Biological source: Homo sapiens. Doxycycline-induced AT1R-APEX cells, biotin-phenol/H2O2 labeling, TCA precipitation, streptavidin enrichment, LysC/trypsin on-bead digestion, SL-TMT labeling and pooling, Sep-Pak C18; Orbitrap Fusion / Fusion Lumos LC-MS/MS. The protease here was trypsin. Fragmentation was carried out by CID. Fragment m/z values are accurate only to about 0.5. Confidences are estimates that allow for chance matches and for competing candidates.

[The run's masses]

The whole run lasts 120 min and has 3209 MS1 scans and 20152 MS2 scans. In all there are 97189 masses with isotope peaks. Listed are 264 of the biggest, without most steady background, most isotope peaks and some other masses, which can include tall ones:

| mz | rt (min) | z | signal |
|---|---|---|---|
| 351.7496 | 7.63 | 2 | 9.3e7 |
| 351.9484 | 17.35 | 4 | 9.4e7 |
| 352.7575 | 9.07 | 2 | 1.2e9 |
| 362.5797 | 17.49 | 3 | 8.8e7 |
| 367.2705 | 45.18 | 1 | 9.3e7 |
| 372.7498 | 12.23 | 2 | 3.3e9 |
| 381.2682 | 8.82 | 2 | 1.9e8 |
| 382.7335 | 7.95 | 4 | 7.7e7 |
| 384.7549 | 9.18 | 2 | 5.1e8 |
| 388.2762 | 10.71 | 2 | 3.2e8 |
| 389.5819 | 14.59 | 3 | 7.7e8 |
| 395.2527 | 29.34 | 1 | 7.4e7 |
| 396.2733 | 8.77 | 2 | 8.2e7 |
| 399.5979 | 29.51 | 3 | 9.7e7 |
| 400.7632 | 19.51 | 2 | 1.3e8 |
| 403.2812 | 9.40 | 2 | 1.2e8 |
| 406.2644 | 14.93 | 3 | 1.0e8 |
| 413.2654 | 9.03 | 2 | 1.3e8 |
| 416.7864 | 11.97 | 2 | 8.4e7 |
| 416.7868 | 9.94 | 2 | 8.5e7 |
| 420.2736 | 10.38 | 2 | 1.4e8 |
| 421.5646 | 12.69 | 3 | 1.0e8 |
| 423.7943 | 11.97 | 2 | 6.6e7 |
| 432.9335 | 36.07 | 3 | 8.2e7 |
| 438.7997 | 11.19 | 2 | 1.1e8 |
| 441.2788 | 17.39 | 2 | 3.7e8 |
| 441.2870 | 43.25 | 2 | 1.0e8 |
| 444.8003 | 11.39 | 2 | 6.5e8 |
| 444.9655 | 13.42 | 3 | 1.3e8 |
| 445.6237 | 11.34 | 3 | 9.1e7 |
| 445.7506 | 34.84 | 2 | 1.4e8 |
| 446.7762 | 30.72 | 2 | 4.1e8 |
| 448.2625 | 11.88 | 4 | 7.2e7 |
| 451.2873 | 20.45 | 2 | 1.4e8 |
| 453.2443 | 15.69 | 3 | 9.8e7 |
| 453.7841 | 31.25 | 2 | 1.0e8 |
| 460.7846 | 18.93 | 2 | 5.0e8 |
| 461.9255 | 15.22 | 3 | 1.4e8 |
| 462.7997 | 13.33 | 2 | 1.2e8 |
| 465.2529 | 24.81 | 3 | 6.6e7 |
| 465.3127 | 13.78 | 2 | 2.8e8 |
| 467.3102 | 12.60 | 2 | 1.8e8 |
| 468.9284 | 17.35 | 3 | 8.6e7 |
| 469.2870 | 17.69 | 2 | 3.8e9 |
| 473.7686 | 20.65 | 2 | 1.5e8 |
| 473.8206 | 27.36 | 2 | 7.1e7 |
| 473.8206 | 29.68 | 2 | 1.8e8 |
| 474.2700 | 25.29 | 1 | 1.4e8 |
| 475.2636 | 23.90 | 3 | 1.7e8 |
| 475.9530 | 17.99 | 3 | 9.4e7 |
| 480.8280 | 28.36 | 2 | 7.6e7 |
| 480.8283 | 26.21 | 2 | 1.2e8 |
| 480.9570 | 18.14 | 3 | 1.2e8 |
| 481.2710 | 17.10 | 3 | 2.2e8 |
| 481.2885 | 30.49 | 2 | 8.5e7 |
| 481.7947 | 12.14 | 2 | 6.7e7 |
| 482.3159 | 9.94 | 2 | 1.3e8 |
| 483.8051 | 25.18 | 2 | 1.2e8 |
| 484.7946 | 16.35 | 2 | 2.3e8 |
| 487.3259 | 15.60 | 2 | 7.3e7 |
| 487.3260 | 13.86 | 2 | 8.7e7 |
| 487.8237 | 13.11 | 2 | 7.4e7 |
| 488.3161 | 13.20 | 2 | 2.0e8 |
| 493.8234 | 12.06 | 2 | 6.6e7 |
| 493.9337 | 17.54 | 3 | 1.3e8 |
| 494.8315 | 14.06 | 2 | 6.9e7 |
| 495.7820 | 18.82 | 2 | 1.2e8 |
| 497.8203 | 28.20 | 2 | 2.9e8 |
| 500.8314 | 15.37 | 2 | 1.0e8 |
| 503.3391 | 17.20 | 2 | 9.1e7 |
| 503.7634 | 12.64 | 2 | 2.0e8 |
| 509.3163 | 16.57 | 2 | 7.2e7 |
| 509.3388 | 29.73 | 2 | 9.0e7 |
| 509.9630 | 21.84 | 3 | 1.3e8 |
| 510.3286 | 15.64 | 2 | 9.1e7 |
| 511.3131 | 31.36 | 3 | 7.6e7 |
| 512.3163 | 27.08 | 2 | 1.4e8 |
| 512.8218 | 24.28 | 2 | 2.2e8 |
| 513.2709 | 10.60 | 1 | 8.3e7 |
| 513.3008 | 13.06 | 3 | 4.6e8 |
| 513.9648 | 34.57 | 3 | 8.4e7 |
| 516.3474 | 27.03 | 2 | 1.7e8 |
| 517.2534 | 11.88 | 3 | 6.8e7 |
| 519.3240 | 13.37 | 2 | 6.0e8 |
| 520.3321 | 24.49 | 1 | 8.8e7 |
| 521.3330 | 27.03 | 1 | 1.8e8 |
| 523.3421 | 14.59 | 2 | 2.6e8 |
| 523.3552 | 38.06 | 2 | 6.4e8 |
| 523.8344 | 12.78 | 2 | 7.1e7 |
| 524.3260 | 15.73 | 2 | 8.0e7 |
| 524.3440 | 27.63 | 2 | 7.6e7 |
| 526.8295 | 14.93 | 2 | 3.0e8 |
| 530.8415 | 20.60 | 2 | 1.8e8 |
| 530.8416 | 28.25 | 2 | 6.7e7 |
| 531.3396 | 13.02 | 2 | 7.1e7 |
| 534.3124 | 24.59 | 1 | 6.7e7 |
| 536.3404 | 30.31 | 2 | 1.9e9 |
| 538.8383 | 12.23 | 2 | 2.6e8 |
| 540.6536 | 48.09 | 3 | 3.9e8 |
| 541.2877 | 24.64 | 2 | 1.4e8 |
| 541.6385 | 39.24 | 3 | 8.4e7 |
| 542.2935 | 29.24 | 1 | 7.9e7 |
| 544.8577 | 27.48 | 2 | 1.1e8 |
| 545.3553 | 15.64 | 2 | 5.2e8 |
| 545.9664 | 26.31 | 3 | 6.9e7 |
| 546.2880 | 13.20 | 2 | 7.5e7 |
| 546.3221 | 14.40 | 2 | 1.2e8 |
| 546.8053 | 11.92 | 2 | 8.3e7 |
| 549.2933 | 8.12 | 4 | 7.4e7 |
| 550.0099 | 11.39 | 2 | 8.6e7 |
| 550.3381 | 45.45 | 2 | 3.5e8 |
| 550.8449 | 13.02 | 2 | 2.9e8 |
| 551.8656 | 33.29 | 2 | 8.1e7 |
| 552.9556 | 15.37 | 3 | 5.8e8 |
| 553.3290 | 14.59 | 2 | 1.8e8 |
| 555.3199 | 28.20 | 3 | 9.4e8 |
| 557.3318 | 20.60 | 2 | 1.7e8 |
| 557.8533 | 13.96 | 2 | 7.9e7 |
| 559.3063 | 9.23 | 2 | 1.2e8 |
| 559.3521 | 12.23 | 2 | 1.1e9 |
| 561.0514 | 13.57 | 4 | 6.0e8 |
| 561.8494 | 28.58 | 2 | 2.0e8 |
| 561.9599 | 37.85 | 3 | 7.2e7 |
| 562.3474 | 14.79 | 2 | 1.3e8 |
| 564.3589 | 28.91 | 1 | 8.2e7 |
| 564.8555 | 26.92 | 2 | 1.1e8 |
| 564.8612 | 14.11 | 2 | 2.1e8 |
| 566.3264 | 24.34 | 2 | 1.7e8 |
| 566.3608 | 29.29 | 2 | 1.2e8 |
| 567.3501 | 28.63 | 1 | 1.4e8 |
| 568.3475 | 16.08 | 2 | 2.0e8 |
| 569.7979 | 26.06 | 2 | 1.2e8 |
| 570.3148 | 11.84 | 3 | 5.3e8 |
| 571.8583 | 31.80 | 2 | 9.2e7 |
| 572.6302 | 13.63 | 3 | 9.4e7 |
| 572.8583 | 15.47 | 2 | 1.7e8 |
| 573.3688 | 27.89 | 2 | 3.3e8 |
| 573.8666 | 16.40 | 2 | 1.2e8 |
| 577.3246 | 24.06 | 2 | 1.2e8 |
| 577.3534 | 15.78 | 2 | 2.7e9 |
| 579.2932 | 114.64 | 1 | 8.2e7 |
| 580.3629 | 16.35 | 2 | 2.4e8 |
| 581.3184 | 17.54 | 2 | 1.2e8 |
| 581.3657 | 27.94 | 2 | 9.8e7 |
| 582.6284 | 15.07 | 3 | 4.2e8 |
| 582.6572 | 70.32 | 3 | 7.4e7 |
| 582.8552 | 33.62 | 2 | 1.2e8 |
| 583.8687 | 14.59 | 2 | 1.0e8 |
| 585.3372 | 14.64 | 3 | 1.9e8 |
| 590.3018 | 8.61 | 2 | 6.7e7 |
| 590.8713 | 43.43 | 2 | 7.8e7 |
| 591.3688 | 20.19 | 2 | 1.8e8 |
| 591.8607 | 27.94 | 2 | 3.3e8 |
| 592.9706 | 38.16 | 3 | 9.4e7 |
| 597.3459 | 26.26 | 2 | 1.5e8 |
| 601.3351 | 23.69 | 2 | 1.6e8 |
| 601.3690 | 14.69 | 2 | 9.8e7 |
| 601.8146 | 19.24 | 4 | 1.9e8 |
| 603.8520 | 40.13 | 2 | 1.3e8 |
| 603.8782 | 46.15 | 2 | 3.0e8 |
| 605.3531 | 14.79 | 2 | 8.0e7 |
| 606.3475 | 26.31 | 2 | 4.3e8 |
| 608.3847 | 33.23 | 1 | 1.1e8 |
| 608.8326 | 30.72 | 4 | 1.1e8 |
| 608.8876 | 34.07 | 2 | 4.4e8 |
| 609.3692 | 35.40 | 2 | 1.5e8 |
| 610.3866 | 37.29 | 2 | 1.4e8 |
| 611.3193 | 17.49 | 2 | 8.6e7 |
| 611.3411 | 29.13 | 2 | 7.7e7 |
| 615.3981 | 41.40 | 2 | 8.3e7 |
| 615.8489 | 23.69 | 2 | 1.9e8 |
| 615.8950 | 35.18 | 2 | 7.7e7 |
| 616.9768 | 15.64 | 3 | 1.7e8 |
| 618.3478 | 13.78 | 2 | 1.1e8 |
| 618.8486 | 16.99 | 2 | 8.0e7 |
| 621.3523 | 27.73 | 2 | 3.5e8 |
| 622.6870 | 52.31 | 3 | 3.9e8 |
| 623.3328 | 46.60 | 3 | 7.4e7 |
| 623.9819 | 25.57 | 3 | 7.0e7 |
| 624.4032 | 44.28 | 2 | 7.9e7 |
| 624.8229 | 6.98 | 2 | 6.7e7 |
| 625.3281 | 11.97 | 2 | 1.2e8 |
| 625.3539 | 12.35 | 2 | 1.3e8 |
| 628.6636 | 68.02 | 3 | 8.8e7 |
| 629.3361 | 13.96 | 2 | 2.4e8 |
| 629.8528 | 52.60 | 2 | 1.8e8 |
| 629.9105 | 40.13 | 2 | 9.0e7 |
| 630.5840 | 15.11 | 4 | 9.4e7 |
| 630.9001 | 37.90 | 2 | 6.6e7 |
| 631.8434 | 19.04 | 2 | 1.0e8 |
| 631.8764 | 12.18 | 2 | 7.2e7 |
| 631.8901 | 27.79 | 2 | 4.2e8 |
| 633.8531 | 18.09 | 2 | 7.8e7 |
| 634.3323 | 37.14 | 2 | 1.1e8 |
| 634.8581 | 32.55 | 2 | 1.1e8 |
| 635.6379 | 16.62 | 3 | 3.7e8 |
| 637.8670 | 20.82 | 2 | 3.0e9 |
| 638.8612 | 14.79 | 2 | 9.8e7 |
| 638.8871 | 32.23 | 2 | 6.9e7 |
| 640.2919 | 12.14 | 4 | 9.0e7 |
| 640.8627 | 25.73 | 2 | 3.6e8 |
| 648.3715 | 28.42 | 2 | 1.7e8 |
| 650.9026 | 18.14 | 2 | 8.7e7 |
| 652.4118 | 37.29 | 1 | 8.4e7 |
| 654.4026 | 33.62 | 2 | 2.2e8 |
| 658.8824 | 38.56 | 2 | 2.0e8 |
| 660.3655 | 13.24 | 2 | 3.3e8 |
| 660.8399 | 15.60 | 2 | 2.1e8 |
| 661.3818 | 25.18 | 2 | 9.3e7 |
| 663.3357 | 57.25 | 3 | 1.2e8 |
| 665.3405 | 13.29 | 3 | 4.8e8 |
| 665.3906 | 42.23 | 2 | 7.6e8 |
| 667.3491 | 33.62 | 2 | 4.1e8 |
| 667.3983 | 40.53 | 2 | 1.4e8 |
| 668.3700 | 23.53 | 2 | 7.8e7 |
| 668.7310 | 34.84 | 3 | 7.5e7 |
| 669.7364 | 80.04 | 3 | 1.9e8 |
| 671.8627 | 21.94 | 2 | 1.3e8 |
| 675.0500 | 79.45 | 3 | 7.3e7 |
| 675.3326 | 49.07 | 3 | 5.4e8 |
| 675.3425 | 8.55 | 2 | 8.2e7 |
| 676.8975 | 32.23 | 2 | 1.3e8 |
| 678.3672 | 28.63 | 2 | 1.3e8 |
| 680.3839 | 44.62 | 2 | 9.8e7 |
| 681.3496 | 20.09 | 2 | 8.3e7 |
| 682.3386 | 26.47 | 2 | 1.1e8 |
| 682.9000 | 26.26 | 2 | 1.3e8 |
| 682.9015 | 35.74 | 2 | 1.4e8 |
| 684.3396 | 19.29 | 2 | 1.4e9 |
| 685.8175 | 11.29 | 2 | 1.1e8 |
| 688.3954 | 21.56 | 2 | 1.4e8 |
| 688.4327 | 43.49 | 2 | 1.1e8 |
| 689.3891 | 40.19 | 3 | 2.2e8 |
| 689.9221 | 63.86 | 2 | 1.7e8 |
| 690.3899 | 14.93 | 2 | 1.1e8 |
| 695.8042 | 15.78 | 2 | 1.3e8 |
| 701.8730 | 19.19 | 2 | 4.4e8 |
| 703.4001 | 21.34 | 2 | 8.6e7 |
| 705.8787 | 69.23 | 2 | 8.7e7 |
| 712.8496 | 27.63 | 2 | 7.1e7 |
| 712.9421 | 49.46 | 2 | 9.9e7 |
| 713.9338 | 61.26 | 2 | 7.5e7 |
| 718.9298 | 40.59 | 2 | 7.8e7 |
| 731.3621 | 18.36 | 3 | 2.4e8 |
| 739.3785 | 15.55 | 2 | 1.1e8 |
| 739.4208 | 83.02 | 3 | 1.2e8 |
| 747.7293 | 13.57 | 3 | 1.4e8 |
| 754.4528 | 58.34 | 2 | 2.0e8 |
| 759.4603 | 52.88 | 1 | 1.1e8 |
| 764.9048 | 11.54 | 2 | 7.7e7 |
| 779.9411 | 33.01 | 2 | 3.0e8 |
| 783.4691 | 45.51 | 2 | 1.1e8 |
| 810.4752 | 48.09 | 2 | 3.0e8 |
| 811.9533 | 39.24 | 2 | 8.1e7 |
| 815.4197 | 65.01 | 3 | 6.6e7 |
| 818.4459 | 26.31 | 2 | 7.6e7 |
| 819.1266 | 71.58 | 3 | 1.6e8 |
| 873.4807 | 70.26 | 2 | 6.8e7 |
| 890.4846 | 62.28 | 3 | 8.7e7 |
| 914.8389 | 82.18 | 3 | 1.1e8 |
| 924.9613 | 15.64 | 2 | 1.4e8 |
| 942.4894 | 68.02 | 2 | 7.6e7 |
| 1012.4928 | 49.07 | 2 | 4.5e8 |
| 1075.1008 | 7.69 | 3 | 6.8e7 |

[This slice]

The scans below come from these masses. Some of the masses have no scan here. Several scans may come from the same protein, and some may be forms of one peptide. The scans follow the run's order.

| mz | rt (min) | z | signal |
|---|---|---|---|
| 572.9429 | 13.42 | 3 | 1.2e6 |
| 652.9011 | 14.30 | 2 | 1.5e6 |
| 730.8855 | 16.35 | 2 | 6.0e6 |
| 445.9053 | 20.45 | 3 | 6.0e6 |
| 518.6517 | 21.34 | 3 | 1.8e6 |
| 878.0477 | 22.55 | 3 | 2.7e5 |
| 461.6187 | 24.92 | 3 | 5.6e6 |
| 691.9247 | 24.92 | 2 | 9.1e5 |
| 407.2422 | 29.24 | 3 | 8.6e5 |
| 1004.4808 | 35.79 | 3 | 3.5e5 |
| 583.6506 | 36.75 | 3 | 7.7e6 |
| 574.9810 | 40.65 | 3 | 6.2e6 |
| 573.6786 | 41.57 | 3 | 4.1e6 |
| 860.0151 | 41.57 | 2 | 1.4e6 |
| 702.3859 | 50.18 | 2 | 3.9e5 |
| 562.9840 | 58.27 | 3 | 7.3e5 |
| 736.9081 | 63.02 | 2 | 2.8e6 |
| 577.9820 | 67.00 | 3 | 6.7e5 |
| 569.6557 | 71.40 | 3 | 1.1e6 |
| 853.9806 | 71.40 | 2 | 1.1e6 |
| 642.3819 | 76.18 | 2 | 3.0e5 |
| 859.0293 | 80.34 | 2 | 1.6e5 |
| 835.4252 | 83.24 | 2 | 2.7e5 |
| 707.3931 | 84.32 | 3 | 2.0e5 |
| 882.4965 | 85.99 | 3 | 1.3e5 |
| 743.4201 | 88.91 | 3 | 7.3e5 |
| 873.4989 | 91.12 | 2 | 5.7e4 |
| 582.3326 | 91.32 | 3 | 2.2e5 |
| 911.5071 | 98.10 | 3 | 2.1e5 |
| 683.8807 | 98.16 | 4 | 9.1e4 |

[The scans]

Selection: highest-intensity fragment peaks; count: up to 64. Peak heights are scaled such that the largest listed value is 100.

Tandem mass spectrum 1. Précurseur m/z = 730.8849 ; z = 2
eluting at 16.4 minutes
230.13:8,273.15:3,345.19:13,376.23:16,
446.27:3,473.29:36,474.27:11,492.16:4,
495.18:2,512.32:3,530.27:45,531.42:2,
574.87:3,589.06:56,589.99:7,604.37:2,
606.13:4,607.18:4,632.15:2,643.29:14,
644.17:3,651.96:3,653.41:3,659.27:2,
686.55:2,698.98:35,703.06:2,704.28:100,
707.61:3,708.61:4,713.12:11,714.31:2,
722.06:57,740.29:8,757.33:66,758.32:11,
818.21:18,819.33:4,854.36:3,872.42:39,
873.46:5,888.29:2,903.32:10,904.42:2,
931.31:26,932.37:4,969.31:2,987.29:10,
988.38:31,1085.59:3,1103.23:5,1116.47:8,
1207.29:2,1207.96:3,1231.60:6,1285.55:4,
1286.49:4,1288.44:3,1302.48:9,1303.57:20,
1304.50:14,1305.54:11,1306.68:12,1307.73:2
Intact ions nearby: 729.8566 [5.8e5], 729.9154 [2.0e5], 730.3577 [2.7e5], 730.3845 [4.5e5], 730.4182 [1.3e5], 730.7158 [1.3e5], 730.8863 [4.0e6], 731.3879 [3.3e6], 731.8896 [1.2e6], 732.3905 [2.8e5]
Peak annotations:
* 376.23 = y1
* 473.29 = y2
* 530.27 = y3
* 643.29 = y4
* 757.33 = y5
* 872.42 = y6
* 987.29 = y7
* 1116.47 = y8
* 345.19 = b1
* 589.06 = b3
* 704.28 = b4
* 818.21 = b5
* 931.31 = b6
* 988.38 = b7
* 1085.59 = b8
* 512.32 = y3-H2O
* 740.29 = y5-NH3
* 854.36 = y6-H2O
* 969.31 = y7-H2O
* 446.27 = a2
* 903.32 = a6
* 722.06 = parent-H2O 2+
* 531.42 = y3 13C
* 589.99 = b3 13C
* 644.17 = y4 13C
* 758.32 = y5 13C
* 819.33 = b5 13C
* 873.46 = y6 13C
* 932.37 = b6 13C
Rank 1: [TMT6plex]-DEDDNLGPK[TMT6plex]
Confidence in the match: very strong
Alternative assignments: none

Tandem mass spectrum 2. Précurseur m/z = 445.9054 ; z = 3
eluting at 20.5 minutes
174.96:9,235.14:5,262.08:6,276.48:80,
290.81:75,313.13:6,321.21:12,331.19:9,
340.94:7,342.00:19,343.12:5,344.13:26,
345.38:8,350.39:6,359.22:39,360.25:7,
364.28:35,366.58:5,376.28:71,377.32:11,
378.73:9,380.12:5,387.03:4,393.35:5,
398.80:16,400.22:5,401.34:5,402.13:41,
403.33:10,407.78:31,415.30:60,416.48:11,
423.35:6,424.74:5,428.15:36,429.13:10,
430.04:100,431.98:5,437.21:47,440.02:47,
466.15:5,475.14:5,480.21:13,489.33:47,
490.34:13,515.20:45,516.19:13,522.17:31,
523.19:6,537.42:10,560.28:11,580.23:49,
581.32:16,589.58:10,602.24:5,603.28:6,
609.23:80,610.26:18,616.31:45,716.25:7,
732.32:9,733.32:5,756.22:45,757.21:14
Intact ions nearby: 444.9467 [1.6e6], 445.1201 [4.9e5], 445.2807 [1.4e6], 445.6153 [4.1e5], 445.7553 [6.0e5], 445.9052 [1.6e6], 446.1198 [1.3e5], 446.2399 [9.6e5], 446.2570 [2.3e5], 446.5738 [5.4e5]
Peak annotations:
* 174.96 = y1
* 262.08 = y2
* 359.22 = y3
* 522.17 = y4
* 609.23 = y5
* 756.22 = y6
* 378.73 = y6 2+
* 344.13 = b1
* 580.23 = b3
* 290.81 = b3 2+
* 364.28 = b4 2+
* 407.78 = b5 2+
* 489.33 = b6 2+
* 398.80 = b5-H2O 2+
* 480.21 = b6-H2O 2+
* 415.30 = a2
* 440.02 = parent-H2O 3+
* 360.25 = y3 13C
* 523.19 = y4 13C
* 610.26 = y5 13C
* 757.21 = y6 13C
Rank 1: [TMT6plex]-NVHFSYPSR
Confidence in the match: very strong
Alternative assignments: none

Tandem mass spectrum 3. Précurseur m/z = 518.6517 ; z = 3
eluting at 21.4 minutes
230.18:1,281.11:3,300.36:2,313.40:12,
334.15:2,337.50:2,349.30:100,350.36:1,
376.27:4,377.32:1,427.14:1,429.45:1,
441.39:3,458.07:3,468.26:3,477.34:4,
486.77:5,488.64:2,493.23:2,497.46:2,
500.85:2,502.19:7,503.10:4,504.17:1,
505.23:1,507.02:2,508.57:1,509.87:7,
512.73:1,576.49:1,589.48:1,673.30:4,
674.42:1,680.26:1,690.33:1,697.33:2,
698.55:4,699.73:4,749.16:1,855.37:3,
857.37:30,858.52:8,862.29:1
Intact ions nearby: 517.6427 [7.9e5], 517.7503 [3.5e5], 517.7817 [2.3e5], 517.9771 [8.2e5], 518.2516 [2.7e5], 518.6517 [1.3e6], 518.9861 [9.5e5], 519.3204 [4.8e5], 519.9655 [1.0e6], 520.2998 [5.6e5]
Peak annotations:
* 376.27 = y1
* 477.34 = y2
* 673.30 = y4
* 857.37 = y6
* 486.77 = y7 2+
* 349.30 = b4 2+
* 441.39 = b6 2+
* 468.26 = b2-NH3
* 377.32 = y1 13C
* 674.42 = y4 13C
* 858.52 = y6 13C
Rank 1: [TMT6plex]-RVPDPSPVTK[TMT6plex]
Confidence in the match: very strong
Alternative assignments: none

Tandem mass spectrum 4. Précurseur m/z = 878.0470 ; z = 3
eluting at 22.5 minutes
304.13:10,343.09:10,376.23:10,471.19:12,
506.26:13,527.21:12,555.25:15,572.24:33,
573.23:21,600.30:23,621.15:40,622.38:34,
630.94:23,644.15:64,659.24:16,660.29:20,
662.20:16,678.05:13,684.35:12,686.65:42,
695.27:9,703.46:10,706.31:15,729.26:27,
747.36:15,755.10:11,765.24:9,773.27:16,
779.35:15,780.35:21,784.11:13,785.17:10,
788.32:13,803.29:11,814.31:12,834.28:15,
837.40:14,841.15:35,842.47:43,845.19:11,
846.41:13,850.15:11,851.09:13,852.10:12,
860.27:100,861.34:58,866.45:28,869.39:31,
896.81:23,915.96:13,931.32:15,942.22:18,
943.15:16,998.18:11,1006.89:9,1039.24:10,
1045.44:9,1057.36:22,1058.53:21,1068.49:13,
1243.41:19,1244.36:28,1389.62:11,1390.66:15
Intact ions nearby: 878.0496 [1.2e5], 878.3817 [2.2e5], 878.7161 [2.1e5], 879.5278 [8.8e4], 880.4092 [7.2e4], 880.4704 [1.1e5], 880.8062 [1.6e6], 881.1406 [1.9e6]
Peak annotations:
* 304.13 = y2
* 506.26 = y4
* 621.15 = y5
* 784.11 = y6
* 841.15 = y7
* 942.22 = y8
* 1057.36 = y9
* 1243.41 = y10
* 686.65 = y11 2+
* 572.24 = b3
* 659.24 = b4
* 803.29 = b6
* 860.27 = b7
* 931.32 = b8
* 1045.44 = b9
* 630.94 = b11 2+
* 1389.62 = b12
* 695.27 = b12 2+
* 788.32 = b13 2+
* 896.81 = b15 2+
* 1006.89 = b17 2+
* 555.25 = b3-NH3
* 779.35 = b13-H2O 2+
* 842.47 = y14-H2O 2+ or b7-H2O
* 861.34 = b7 13C
Rank 1: [TMT6plex]-DQVSGSGANNTEWDTGYDSDER
Confidence in the match: very strong
Alternative assignments: none

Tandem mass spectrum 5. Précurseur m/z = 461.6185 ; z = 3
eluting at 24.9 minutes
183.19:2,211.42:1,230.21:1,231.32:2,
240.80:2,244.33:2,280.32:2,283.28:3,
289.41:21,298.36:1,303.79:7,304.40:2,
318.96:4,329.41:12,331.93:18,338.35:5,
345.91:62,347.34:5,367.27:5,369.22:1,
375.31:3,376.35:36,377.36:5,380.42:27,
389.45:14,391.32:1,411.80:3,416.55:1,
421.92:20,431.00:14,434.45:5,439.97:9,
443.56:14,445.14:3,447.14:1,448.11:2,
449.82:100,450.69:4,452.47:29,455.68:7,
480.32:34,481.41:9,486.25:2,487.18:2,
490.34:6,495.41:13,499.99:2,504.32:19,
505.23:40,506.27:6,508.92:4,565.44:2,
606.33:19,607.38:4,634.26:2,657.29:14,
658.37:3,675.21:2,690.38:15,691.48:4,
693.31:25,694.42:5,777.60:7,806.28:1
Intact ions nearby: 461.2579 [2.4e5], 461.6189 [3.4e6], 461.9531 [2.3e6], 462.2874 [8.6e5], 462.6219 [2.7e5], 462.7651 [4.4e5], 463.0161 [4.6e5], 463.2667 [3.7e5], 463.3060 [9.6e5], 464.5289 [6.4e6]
Peak annotations:
* 376.35 = y1
* 505.23 = y2
* 606.33 = y3
* 693.31 = y4
* 347.34 = y4 2+
* 452.47 = y6 2+
* 508.92 = y7 2+
* 367.27 = b1
* 480.32 = b2
* 289.41 = b3 2+
* 690.38 = b4
* 345.91 = b4 2+
* 777.60 = b5
* 389.45 = b5 2+
* 439.97 = b6 2+
* 504.32 = b7 2+
* 487.18 = y2-H2O
* 380.42 = b5-H2O 2+
* 431.00 = b6-H2O 2+
* 495.41 = b7-H2O 2+
* 377.36 = y1 13C
* 481.41 = b2 13C
* 506.27 = y2 13C
* 607.38 = y3 13C
* 691.48 = b4 13C
* 694.42 = y4 13C
Rank 1: [TMT6plex]-HLPLSTEK[TMT6plex]
Confidence in the match: very strong
Alternative assignments: none

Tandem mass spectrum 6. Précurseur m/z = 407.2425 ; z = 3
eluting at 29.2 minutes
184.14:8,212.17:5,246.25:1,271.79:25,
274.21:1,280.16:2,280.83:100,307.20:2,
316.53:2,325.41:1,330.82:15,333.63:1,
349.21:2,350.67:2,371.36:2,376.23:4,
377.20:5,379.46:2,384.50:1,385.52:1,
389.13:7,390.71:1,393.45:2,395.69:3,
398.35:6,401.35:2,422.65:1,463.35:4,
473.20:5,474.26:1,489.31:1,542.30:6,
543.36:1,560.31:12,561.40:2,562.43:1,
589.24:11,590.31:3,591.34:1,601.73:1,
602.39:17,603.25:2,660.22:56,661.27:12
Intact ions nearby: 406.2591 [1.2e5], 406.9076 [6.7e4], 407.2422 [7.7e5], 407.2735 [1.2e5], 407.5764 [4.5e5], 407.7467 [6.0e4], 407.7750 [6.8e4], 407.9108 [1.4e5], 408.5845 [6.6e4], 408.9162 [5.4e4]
Peak annotations:
* 376.23 = y1
* 463.35 = y2
* 560.31 = y3
* 280.83 = y3 2+
* 589.24 = b3
* 660.22 = b4
* 330.82 = b4 2+
* 542.30 = y3-H2O
* 543.36 = y3-H2O 13C
* 561.40 = y3 13C
* 590.31 = b3 13C
* 661.27 = b4 13C
Rank 1: [TMT6plex]-MDLAPSK[TMT6plex]
Confidence in the match: moderate
Alternative assignments: none

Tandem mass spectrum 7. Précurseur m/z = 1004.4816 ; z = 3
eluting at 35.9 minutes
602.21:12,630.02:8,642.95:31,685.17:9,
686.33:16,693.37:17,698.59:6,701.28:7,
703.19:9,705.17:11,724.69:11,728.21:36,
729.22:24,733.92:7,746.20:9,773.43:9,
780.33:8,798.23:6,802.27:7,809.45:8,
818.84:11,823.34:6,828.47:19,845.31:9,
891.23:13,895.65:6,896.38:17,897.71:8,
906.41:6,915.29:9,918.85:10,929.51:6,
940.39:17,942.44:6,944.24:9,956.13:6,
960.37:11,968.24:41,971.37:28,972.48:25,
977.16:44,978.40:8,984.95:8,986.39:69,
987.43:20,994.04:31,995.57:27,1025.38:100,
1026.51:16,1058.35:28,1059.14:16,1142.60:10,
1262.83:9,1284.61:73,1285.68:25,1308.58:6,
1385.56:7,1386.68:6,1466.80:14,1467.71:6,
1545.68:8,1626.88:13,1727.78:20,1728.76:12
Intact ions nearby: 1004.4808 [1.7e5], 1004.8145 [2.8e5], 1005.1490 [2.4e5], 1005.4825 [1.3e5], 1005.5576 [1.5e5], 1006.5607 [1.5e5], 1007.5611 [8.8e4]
Peak annotations:
* 746.20 = y6
* 971.37 = y8
* 1284.61 = y11
* 642.95 = y11 2+
* 1385.56 = y12
* 693.37 = y12 2+
* 1545.68 = y13
* 773.43 = y13 2+
* 994.04 = y18 2+
* 1142.60 = y21 2+
* 728.21 = b5
* 896.38 = b7
* 1025.38 = b8
* 1308.58 = b11
* 1466.80 = b13
* 733.92 = b13 2+
* 1727.78 = b15
* 977.16 = b17 2+
* 1262.83 = b22 2+
* 984.95 = y18-H2O 2+
* 724.69 = b13-H2O 2+
* 968.24 = b17-H2O 2+
* 1058.35 = y9 or y19 2+
* 1026.51 = b8 13C
* 1285.68 = y11 13C
* 1386.68 = y12 13C
* 1467.71 = b13 13C
* 1728.76 = b15 13C
Rank 1: [TMT6plex]-AGQNQPAEPDASAC[Carbamidomethyl]TPESPQEELLSR
Confidence in the match: strong
Alternative assignments: none

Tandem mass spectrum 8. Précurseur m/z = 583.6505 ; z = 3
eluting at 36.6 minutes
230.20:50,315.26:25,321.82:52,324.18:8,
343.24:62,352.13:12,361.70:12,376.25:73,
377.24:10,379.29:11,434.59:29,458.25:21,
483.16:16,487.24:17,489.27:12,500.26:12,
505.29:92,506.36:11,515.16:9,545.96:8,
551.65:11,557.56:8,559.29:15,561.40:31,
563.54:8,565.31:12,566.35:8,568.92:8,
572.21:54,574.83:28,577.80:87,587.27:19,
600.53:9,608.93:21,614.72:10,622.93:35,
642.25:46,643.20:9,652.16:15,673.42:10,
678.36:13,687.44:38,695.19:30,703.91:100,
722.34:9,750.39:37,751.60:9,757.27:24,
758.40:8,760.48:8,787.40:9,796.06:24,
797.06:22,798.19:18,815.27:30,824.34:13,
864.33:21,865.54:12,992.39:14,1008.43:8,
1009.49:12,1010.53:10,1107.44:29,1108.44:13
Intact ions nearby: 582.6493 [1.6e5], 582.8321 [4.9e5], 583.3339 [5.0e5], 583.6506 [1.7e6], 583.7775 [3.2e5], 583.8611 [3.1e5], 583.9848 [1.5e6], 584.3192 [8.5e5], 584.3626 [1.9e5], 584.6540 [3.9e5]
Peak annotations:
* 376.25 = y1
* 505.29 = y2
* 642.25 = y3
* 321.82 = y3 2+
* 757.27 = y4
* 379.29 = y4 2+
* 500.26 = y6 2+
* 703.91 = y9 2+
* 343.24 = b1
* 587.27 = b3
* 750.39 = b4
* 864.33 = b5
* 992.39 = b6
* 1107.44 = b7
* 622.93 = b8 2+
* 687.44 = b9 2+
* 487.24 = y2-H2O
* 678.36 = b9-H2O 2+
* 315.26 = a1
* 559.29 = a3
* 577.80 = parent-H2O 3+
* 377.24 = y1 13C
* 506.36 = y2 13C
* 643.20 = y3 13C
* 758.40 = y4 13C
* 1108.44 = b7 13C
Rank 1: [TMT6plex]-LPFYNQDHEK[TMT6plex]
Confidence in the match: very strong
Alternative assignments: none

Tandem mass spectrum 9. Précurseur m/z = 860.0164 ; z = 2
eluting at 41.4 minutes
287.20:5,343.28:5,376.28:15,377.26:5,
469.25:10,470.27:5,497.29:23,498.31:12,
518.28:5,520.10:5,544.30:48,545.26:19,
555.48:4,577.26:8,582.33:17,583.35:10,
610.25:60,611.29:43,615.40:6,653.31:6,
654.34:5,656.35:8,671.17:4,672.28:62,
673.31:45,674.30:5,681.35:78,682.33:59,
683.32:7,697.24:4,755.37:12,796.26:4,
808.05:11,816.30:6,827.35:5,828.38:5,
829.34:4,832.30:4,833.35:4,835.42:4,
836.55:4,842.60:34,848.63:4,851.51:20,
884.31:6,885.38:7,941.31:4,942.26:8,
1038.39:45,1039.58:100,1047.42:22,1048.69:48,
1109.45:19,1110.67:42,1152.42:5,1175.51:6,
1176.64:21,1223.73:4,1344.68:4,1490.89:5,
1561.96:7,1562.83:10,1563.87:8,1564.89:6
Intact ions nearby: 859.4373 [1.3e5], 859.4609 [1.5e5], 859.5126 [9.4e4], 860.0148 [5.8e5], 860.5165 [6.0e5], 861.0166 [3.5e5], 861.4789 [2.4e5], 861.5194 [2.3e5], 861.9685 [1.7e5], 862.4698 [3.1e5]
Peak annotations:
* 376.28 = y1
* 544.30 = y3
* 615.40 = y4
* 672.28 = y5
* 884.31 = y7
* 941.31 = y8
* 1038.39 = y9
* 1109.45 = y10
* 287.20 = b1
* 497.29 = b3
* 610.25 = b4
* 681.35 = b5
* 835.42 = b7
* 1047.42 = b9
* 1175.51 = b11
* 469.25 = a3
* 582.33 = a4
* 653.31 = a5
* 377.26 = y1 13C
* 545.26 = y3 13C
Rank 1: [TMT6plex]-GPLIAPGPDGAPAK[TMT6plex]
Confidence in the match: very strong
Alternative assignments: none

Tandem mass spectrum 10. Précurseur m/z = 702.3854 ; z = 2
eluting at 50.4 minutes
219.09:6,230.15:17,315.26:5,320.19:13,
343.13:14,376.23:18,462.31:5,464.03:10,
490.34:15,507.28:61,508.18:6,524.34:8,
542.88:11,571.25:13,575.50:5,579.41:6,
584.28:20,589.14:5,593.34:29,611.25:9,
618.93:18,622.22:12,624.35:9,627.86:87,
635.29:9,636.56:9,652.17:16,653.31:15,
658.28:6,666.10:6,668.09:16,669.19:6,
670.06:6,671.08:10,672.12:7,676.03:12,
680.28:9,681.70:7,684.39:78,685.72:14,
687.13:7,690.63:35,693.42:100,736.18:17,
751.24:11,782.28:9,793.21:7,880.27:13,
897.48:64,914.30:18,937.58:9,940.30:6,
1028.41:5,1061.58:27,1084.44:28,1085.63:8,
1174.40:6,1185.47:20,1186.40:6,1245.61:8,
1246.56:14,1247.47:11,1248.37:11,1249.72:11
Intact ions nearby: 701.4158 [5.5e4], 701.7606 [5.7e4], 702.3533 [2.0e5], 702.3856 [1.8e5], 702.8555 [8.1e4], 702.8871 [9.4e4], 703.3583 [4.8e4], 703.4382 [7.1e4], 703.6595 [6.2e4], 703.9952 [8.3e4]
Peak annotations:
* 376.23 = y1
* 507.28 = y2
* 622.22 = y3
* 751.24 = y4
* 914.30 = y5
* 1061.58 = y6
* 343.13 = b1
* 490.34 = b2
* 782.28 = b4
* 897.48 = b5
* 1028.41 = b6
* 635.29 = b3-H2O
* 315.26 = a1
* 462.31 = a2
* 693.42 = parent-H2O 2+
* 508.18 = y2 13C
Rank 1: [TMT6plex]-LFYEDMK[TMT6plex]
Confidence in the match: very strong
Alternative assignments: none

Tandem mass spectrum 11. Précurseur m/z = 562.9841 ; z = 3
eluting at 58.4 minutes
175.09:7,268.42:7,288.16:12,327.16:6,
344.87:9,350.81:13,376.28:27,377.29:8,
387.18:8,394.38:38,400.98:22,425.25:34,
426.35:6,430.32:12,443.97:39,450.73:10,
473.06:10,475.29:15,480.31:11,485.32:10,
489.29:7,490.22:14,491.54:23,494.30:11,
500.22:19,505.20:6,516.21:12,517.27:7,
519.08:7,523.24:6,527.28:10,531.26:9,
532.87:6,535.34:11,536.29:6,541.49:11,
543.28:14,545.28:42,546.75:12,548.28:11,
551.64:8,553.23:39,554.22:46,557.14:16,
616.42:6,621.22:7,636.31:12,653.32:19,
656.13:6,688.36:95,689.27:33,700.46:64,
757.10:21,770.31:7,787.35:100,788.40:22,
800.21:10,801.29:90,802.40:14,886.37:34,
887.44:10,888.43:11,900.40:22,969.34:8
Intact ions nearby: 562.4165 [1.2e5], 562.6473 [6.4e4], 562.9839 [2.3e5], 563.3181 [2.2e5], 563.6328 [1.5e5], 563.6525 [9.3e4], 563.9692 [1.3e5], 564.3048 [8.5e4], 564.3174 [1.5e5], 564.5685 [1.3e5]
Peak annotations:
* 175.09 = y1
* 288.16 = y2
* 425.25 = y3
* 553.23 = y4
* 350.81 = y5 2+
* 787.35 = y6
* 394.38 = y6 2+
* 886.37 = y7
* 443.97 = y7 2+
* 500.22 = y8 2+
* 430.32 = b2
* 688.36 = b4
* 801.29 = b5
* 900.40 = b6
* 450.73 = b6 2+
* 494.30 = b7 2+
* 757.10 = b11 2+
* 770.31 = y6-NH3
* 485.32 = b7-H2O 2+
* 531.26 = a3
* 700.46 = y5 or b10 2+
* 557.14 = parent-H2O 3+
* 426.35 = y3 13C
* 689.27 = b4 13C
* 788.40 = y6 13C
* 802.40 = b5 13C
* 887.44 = y7 13C
Rank 1: [TMT6plex]-SIEEIVSFQHLR
Confidence in the match: very strong
Alternative assignments: none

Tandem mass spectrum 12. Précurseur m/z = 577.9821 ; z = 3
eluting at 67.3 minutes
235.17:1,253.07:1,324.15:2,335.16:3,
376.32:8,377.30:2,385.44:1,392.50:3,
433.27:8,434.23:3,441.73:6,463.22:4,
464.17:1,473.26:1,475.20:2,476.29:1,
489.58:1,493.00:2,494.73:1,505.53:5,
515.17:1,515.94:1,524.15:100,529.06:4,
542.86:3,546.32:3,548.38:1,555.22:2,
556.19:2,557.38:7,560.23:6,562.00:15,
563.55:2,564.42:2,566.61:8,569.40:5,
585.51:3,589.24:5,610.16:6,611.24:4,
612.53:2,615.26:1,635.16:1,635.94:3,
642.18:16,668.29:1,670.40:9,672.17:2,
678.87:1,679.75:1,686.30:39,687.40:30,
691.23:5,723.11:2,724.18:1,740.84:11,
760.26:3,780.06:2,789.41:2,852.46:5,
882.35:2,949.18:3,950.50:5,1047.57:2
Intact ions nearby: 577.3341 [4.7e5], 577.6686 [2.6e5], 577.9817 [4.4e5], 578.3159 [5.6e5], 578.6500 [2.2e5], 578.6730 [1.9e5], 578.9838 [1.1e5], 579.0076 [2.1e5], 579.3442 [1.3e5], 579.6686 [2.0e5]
Peak annotations:
* 335.16 = y2
* 463.22 = y3
* 610.16 = y4
* 852.46 = y6
* 524.15 = y8 2+
* 686.30 = b4
* 505.53 = b7 2+
* 562.00 = b8 2+
* 464.17 = y3 13C
Rank 1: [TMT6plex]-IETLPPELFQC[Carbamidomethyl]R
Confidence in the match: very strong
Alternative assignments: none

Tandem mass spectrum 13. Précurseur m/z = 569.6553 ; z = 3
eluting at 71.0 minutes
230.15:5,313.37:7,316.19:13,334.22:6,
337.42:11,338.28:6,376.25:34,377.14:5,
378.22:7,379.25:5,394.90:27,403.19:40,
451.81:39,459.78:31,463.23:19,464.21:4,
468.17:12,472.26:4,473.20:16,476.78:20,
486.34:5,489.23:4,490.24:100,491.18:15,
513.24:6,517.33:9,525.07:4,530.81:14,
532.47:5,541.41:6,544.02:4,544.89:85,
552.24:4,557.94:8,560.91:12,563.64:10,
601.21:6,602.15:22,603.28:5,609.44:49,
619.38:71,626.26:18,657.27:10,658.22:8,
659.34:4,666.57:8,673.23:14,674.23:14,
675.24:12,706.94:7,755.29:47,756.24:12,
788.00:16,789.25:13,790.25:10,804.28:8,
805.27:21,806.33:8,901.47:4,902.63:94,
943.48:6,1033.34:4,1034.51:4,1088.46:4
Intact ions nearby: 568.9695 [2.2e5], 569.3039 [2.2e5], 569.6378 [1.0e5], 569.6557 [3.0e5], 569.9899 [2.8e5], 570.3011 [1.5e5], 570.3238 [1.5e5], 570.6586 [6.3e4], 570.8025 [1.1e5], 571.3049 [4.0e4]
Peak annotations:
* 376.25 = y1
* 490.24 = y2
* 619.38 = y3
* 805.27 = y4
* 403.19 = y4 2+
* 476.78 = y5 2+
* 541.41 = y6 2+
* 513.24 = b3
* 626.26 = b4
* 755.29 = b5
* 378.22 = b5 2+
* 902.63 = b6
* 451.81 = b6 2+
* 1088.46 = b7
* 544.89 = b7 2+
* 609.44 = b8 2+
* 666.57 = b9 2+
* 472.26 = y2-H2O
* 473.20 = y2-NH3
* 601.21 = y3-H2O
* 657.27 = b9-H2O 2+
* 563.64 = parent-H2O 3+
* 377.14 = y1 13C
* 491.18 = y2 13C
* 756.24 = b5 13C
* 806.33 = y4 13C
Rank 1: [TMT6plex]-SPVIEFWENK[TMT6plex]
Confidence in the match: very strong
Alternative assignments: none

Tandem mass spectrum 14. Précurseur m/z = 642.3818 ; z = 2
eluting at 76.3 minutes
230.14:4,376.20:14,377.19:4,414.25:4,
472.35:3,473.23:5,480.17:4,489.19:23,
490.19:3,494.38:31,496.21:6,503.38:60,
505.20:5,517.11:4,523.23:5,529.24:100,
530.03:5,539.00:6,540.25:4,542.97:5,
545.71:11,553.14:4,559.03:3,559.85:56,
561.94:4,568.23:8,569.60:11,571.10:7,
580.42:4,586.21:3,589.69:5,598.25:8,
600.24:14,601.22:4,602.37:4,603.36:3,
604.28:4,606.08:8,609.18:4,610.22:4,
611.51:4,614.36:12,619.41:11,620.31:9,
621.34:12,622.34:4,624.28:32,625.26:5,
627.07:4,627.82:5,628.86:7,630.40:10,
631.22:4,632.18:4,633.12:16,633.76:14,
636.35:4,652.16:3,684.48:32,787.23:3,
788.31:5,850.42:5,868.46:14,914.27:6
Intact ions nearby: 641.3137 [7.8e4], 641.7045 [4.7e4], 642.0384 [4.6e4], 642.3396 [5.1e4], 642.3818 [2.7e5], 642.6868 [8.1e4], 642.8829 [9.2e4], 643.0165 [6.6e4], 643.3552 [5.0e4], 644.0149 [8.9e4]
Peak annotations:
* 503.38 = y4
* 600.24 = y5
* 472.35 = b2
* 684.48 = b4
* 868.46 = b6
* 559.85 = b8 2+
* 850.42 = b6-H2O
* 633.12 = parent-H2O 2+
* 601.22 = y5 13C
Rank 1: [TMT6plex]-IEVLPSHLF
Confidence in the match: strong
Alternative assignments: none

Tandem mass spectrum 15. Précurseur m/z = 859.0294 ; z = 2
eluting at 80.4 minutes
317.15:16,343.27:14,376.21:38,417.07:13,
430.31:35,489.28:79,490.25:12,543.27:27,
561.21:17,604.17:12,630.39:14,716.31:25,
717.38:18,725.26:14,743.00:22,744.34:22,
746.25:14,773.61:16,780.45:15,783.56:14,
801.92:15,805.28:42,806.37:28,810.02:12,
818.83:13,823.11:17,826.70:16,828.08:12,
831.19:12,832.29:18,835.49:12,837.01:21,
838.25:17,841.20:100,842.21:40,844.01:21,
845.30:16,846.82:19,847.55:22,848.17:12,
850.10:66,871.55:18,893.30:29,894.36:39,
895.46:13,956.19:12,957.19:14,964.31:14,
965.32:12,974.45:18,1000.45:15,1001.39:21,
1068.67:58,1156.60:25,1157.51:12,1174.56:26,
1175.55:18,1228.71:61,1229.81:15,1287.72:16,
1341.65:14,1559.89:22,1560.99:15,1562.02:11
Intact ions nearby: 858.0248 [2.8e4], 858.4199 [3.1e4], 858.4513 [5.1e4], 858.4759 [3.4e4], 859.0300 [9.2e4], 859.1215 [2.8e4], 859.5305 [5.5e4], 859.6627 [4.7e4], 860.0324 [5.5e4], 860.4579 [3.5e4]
Peak annotations:
* 376.21 = y1
* 489.28 = y2
* 604.17 = y3
* 974.45 = y6
* 1174.56 = y8
* 1287.72 = y9
* 317.15 = b1
* 430.31 = b2
* 543.27 = b3
* 630.39 = b4
* 871.55 = b6
* 1000.45 = b7
* 1228.71 = b9
* 1341.65 = b10
* 1156.60 = y8-H2O
* 725.26 = b5-H2O
* 850.10 = parent-H2O 2+
* 490.25 = y2 13C
* 1157.51 = y8-H2O 13C
* 1175.55 = y8 13C
* 1229.81 = b9 13C
Rank 1: [TMT6plex]-SLLSLQELDLK[TMT6plex]
Confidence in the match: very strong
Alternative assignments: none

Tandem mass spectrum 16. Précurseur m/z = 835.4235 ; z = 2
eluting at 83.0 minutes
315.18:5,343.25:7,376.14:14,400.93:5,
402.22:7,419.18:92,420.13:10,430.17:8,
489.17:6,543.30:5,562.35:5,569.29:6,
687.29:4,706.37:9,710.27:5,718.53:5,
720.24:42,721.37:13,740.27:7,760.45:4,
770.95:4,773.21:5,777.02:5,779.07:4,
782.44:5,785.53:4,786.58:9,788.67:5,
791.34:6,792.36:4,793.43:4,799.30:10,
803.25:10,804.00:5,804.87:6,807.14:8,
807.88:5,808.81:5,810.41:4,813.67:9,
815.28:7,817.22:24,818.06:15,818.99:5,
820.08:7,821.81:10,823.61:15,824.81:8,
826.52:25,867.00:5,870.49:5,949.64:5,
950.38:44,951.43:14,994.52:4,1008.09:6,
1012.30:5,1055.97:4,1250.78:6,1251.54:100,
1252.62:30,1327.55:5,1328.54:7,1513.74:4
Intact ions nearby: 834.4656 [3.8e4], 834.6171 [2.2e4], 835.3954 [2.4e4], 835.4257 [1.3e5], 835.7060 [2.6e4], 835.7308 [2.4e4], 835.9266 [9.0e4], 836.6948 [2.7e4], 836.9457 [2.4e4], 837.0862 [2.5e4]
Peak annotations:
* 419.18 = y3
* 720.24 = y5
* 1327.55 = y10
* 343.25 = b1
* 430.17 = b2
* 543.30 = b3
* 706.37 = b4
* 950.38 = b6
* 1251.54 = b8
* 817.22 = y6-H2O
* 315.18 = a1
* 826.52 = parent-H2O 2+
* 420.13 = y3 13C
* 721.37 = y5 13C
* 818.06 = y6-H2O 13C
* 951.43 = b6 13C
* 1252.62 = b8 13C
Rank 1: [TMT6plex]-LSIYEDWDPFR
Confidence in the match: strong
Alternative assignments: none

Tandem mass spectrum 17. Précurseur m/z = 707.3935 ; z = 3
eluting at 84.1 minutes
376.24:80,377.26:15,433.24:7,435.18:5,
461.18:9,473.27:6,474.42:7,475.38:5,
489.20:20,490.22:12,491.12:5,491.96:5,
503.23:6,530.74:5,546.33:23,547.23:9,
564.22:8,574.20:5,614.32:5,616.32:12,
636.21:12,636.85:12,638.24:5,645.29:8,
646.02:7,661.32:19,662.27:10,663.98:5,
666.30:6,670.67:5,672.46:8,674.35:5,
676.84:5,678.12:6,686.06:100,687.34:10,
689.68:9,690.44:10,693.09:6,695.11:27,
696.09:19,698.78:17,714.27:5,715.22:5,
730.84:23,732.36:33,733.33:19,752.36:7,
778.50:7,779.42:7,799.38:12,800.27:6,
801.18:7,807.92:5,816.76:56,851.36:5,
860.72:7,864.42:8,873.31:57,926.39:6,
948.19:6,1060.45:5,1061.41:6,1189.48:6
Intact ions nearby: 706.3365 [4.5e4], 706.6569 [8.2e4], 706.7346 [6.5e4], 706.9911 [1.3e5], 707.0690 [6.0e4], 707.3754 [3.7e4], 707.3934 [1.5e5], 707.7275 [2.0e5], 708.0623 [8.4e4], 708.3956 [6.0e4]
Peak annotations:
* 376.24 = y1
* 489.20 = y2
* 546.33 = y3
* 661.32 = y4
* 732.36 = y5
* 674.35 = b3
* 645.29 = b9 2+
* 695.11 = b10 2+
* 730.84 = b11 2+
* 873.31 = b14 2+
* 636.21 = b9-H2O 2+
* 686.06 = b10-H2O 2+
* 816.76 = y13 2+ or b13 2+
* 377.26 = y1 13C
* 547.23 = y3 13C
* 662.27 = y4 13C
* 733.33 = y5 13C
Rank 1: [TMT6plex]-EEWTTAIQTVADGLK[TMT6plex]
Confidence in the match: very strong
Alternative assignments: none

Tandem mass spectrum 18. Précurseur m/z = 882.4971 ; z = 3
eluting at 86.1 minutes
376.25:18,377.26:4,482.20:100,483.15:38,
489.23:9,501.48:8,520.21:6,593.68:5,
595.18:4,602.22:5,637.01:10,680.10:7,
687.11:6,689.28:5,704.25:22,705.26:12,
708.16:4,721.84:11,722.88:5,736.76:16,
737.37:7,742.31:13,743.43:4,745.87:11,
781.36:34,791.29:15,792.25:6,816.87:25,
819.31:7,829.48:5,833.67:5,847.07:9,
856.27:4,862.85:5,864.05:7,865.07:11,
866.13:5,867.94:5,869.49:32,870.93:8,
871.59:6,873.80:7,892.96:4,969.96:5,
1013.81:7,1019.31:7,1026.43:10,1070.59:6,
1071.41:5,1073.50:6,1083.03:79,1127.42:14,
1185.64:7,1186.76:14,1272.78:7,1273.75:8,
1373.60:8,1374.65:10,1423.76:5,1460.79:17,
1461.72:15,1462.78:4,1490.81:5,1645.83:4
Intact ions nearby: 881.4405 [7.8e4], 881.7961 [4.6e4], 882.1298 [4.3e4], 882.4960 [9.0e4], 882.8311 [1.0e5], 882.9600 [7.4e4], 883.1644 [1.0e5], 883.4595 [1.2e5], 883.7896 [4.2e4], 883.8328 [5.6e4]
Peak annotations:
* 482.20 = y4
* 595.18 = y5
* 501.48 = y9 2+
* 1185.64 = y11
* 637.01 = y12 2+
* 742.31 = b5
* 829.48 = b6
* 1460.79 = b12
* 871.59 = b15 2+
* 1026.43 = b18 2+
* 1083.03 = b19 2+
* 1070.59 = y10-H2O
* 721.84 = b12-H2O 2+
* 1073.50 = b19-H2O 2+
* 483.15 = y4 13C
* 743.43 = b5 13C
* 1071.41 = y10-H2O 13C
* 1461.72 = b12 13C
Rank 1: [TMT6plex]-DNLGISTDNLTSPSPPVLIPPLR
Confidence in the match: strong
Alternative assignments: none

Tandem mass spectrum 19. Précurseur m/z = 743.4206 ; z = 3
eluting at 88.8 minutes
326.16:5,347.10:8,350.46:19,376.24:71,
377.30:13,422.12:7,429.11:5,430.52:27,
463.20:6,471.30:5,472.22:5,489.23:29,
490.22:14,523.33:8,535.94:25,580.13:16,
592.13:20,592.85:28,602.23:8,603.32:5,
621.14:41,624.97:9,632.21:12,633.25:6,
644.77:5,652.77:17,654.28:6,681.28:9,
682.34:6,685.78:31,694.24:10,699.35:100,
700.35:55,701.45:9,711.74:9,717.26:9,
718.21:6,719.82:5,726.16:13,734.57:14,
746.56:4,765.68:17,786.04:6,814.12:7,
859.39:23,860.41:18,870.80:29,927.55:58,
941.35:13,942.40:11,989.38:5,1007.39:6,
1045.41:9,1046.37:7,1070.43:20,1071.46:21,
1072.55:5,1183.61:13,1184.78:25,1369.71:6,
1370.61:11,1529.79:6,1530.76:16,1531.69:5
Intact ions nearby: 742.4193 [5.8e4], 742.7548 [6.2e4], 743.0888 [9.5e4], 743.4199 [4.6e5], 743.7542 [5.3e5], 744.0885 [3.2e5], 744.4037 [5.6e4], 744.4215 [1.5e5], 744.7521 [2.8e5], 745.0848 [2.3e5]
Peak annotations:
* 376.24 = y1
* 489.23 = y2
* 602.23 = y3
* 699.35 = y4
* 859.39 = y5
* 1045.41 = y7
* 523.33 = y7 2+
* 580.13 = y8 2+
* 644.77 = y9 2+
* 694.24 = y10 2+
* 632.21 = b3
* 941.35 = b6
* 1070.43 = b7
* 535.94 = b7 2+
* 1183.61 = b8
* 592.13 = b8 2+
* 621.14 = b9 2+
* 685.78 = b10 2+
* 1529.79 = b11
* 765.68 = b11 2+
* 681.28 = y4-H2O
* 717.26 = a4
* 377.30 = y1 13C
* 633.25 = b3 13C
* 700.35 = y4 13C
* 1046.37 = y7 13C
Rank 1: [TMT6plex]-LEC[Carbamidomethyl]LPVELGEC[Carbamidomethyl]PLLK[TMT6plex]
Confidence in the match: very strong
Alternative assignments: none

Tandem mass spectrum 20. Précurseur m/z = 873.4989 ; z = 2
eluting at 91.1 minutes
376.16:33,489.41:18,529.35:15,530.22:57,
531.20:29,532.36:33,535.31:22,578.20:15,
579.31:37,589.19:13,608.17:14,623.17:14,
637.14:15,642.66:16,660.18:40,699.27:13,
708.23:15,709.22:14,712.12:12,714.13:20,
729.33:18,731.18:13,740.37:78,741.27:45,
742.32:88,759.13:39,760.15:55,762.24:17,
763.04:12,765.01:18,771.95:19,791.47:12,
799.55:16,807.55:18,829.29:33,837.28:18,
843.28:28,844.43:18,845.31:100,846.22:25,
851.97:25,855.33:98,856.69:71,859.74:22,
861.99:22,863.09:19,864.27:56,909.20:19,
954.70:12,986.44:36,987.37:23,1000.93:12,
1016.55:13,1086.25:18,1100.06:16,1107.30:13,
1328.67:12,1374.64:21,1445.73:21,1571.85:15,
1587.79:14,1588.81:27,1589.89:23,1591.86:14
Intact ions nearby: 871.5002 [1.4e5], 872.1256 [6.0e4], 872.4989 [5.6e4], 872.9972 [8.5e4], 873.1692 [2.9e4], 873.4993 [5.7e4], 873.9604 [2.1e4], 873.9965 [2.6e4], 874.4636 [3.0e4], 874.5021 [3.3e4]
Peak annotations:
* 530.22 = y4
* 760.15 = y6
* 986.44 = y8
* 579.31 = y10 2+
* 532.36 = b3
* 589.19 = b4
* 660.18 = b5
* 759.13 = b6
* 1328.67 = b11
* 731.18 = a6
* 864.27 = parent-H2O 2+
* 987.37 = y8 13C
Rank 1: [TMT6plex]-AAC[Carbamidomethyl]GAVLLTELLER via the M+1 peak
Confidence in the match: strong
Alternative assignments: none

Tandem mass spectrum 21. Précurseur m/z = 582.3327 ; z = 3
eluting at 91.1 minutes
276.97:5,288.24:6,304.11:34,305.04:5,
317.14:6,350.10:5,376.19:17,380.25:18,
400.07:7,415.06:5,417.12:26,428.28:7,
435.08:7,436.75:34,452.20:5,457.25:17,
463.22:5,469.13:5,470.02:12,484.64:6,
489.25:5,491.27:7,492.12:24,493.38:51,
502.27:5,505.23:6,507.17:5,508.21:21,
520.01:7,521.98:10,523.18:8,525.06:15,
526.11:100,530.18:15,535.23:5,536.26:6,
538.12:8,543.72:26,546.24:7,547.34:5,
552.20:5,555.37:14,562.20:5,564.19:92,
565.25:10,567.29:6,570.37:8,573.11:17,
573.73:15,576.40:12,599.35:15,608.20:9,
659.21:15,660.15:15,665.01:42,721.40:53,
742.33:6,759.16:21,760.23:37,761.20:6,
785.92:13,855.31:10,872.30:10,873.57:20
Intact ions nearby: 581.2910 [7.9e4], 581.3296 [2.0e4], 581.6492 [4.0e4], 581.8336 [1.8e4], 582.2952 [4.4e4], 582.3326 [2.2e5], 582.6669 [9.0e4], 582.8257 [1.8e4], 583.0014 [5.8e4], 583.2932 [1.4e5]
Peak annotations:
* 304.11 = y2
* 417.12 = y3
* 530.18 = y4
* 659.21 = y5
* 760.23 = y6
* 759.16 = b6
* 872.30 = b7
* 436.75 = b7 2+
* 493.38 = b8 2+
* 608.20 = b10 2+
* 665.01 = b11 2+
* 721.40 = b12 2+
* 785.92 = b13 2+
* 400.07 = y3-NH3
* 543.72 = b9 2+ or y9 2+
* 576.40 = parent-H2O 3+
* 761.20 = y6 13C
Rank 1: [TMT6plex]-AAC[Carbamidomethyl]GAVLLTELLER
Confidence in the match: very strong
Alternative assignments: none

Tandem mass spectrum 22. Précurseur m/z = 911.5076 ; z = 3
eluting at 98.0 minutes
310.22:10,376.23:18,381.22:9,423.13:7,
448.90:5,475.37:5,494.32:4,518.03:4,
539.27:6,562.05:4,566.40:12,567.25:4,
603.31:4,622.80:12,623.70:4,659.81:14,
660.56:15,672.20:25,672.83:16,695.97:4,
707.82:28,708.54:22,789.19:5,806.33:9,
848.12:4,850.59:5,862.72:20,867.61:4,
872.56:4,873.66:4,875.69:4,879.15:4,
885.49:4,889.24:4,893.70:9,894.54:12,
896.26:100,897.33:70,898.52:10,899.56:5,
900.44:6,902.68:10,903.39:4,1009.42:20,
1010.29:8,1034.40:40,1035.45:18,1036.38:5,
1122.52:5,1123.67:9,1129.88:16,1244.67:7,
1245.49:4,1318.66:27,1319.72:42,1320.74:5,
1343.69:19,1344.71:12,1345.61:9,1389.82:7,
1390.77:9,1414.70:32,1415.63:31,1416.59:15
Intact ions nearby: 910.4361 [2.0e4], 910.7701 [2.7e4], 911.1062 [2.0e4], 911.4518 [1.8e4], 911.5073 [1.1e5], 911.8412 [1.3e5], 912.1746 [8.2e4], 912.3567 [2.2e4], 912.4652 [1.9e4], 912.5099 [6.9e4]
Peak annotations:
* 376.23 = y1
* 539.27 = y2
* 896.26 = y5
* 448.90 = y5 2+
* 1009.42 = y6
* 1122.52 = y7
* 1318.66 = y9
* 659.81 = y9 2+
* 1389.82 = y10
* 903.39 = b6
* 1034.40 = b7
* 566.40 = b8 2+
* 1244.67 = b9
* 622.80 = b9 2+
* 1343.69 = b10
* 672.20 = b10 2+
* 1414.70 = b11
* 707.82 = b11 2+
* 806.33 = b13 2+
* 862.72 = b14 2+
* 897.33 = y5 13C
* 1010.29 = y6 13C
* 1035.45 = b7 13C
* 1245.49 = b9 13C
* 1344.71 = b10 13C
* 1415.63 = b11 13C
Rank 1: [TMT6plex]-EVTDTQMPLVAPVILPEMYK[TMT6plex]
Confidence in the match: very strong
Alternative assignments: none

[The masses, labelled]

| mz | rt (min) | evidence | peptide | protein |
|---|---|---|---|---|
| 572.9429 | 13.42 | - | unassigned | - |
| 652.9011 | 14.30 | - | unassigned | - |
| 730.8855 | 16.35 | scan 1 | [TMT6plex]-DEDDNLGPK[TMT6plex] | FRS2 |
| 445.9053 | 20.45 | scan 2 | [TMT6plex]-NVHFSYPSR | ABCB1 |
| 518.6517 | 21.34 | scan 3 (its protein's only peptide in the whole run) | [TMT6plex]-RVPDPSPVTK[TMT6plex] | CRYBG1 (rests on one peptide) |
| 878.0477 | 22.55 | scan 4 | [TMT6plex]-DQVSGSGANNTEWDTGYDSDER | FRS2 |
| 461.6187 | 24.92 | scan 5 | [TMT6plex]-HLPLSTEK[TMT6plex] | EPB41L3 |
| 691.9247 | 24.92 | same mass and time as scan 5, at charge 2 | [TMT6plex]-HLPLSTEK[TMT6plex] | EPB41L3 |
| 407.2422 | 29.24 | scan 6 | [TMT6plex]-MDLAPSK[TMT6plex] (uncertain) | - |
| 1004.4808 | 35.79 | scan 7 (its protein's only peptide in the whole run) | [TMT6plex]-AGQNQPAEPDASAC[Carbamidomethyl]TPESPQEELLSR | JCAD (rests on one peptide) |
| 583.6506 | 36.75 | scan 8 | [TMT6plex]-LPFYNQDHEK[TMT6plex] | AKT1 (or a close relative) |
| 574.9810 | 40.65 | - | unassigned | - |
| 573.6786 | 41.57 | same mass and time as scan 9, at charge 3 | [TMT6plex]-GPLIAPGPDGAPAK[TMT6plex] | SLC6A8 |
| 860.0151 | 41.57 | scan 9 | [TMT6plex]-GPLIAPGPDGAPAK[TMT6plex] | SLC6A8 |
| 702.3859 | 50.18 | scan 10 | [TMT6plex]-LFYEDMK[TMT6plex] | SULT1A1 (or a close relative) |
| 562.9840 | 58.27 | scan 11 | [TMT6plex]-SIEEIVSFQHLR | LRRC8C |
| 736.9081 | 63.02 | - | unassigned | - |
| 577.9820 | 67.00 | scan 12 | [TMT6plex]-IETLPPELFQC[Carbamidomethyl]R | LRRC8A |
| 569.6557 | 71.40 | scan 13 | [TMT6plex]-SPVIEFWENK[TMT6plex] | SLC6A8 |
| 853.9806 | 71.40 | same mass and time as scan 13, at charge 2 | [TMT6plex]-SPVIEFWENK[TMT6plex] | SLC6A8 |
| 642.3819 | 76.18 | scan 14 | [TMT6plex]-IEVLPSHLF | LRRC8C |
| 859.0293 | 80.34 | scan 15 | [TMT6plex]-SLLSLQELDLK[TMT6plex] | LRRC8C |
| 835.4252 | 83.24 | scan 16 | [TMT6plex]-LSIYEDWDPFR | TIAM1 |
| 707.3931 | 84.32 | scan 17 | [TMT6plex]-EEWTTAIQTVADGLK[TMT6plex] | AKT1 |
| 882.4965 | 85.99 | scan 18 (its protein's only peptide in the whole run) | [TMT6plex]-DNLGISTDNLTSPSPPVLIPPLR | RALGAPA1 (rests on one peptide) |
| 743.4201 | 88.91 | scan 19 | [TMT6plex]-LEC[Carbamidomethyl]LPVELGEC[Carbamidomethyl]PLLK[TMT6plex] | LRRC8A |
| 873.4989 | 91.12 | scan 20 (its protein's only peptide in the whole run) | [TMT6plex]-AAC[Carbamidomethyl]GAVLLTELLER via the M+1 peak | SLC15A4 (rests on one peptide) |
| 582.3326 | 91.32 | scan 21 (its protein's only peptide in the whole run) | [TMT6plex]-AAC[Carbamidomethyl]GAVLLTELLER | SLC15A4 (rests on one peptide) |
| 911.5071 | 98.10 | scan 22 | [TMT6plex]-EVTDTQMPLVAPVILPEMYK[TMT6plex] | IPO9 |
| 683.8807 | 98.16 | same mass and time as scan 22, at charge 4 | [TMT6plex]-EVTDTQMPLVAPVILPEMYK[TMT6plex] | IPO9 |

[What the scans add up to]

- Scans 1 and 4: 2 peptides of Fibroblast growth factor receptor substrate 2 (FRS2, Q8WU20). These scans cover residues 274-295 and 367-375 of its 508 residues.
- Scans 8 and 17: 2 peptides of RAC-alpha serine/threonine-protein kinase (AKT1, P31749). These scans cover residues 97-111 and 347-356 of its 480 residues. 1 of the peptides could also come from a close relative.
- Scans 9 and 13: 2 peptides of Sodium- and chloride-dependent creatine transporter 1 (SLC6A8, P48029). These scans cover residues 20-33 and 208-217 of its 635 residues.
- Scans 11, 14 and 15: 3 peptides of Volume-regulated anion channel subunit LRRC8C (LRRC8C, Q8TDW0). These scans cover residues 610-620, 626-637 and 672-680 of its 803 residues.
- Scans 12 and 19: 2 peptides of Volume-regulated anion channel subunit LRRC8A (LRRC8A, Q8IWT6). These scans cover residues 720-731 and 766-780 of its 810 residues.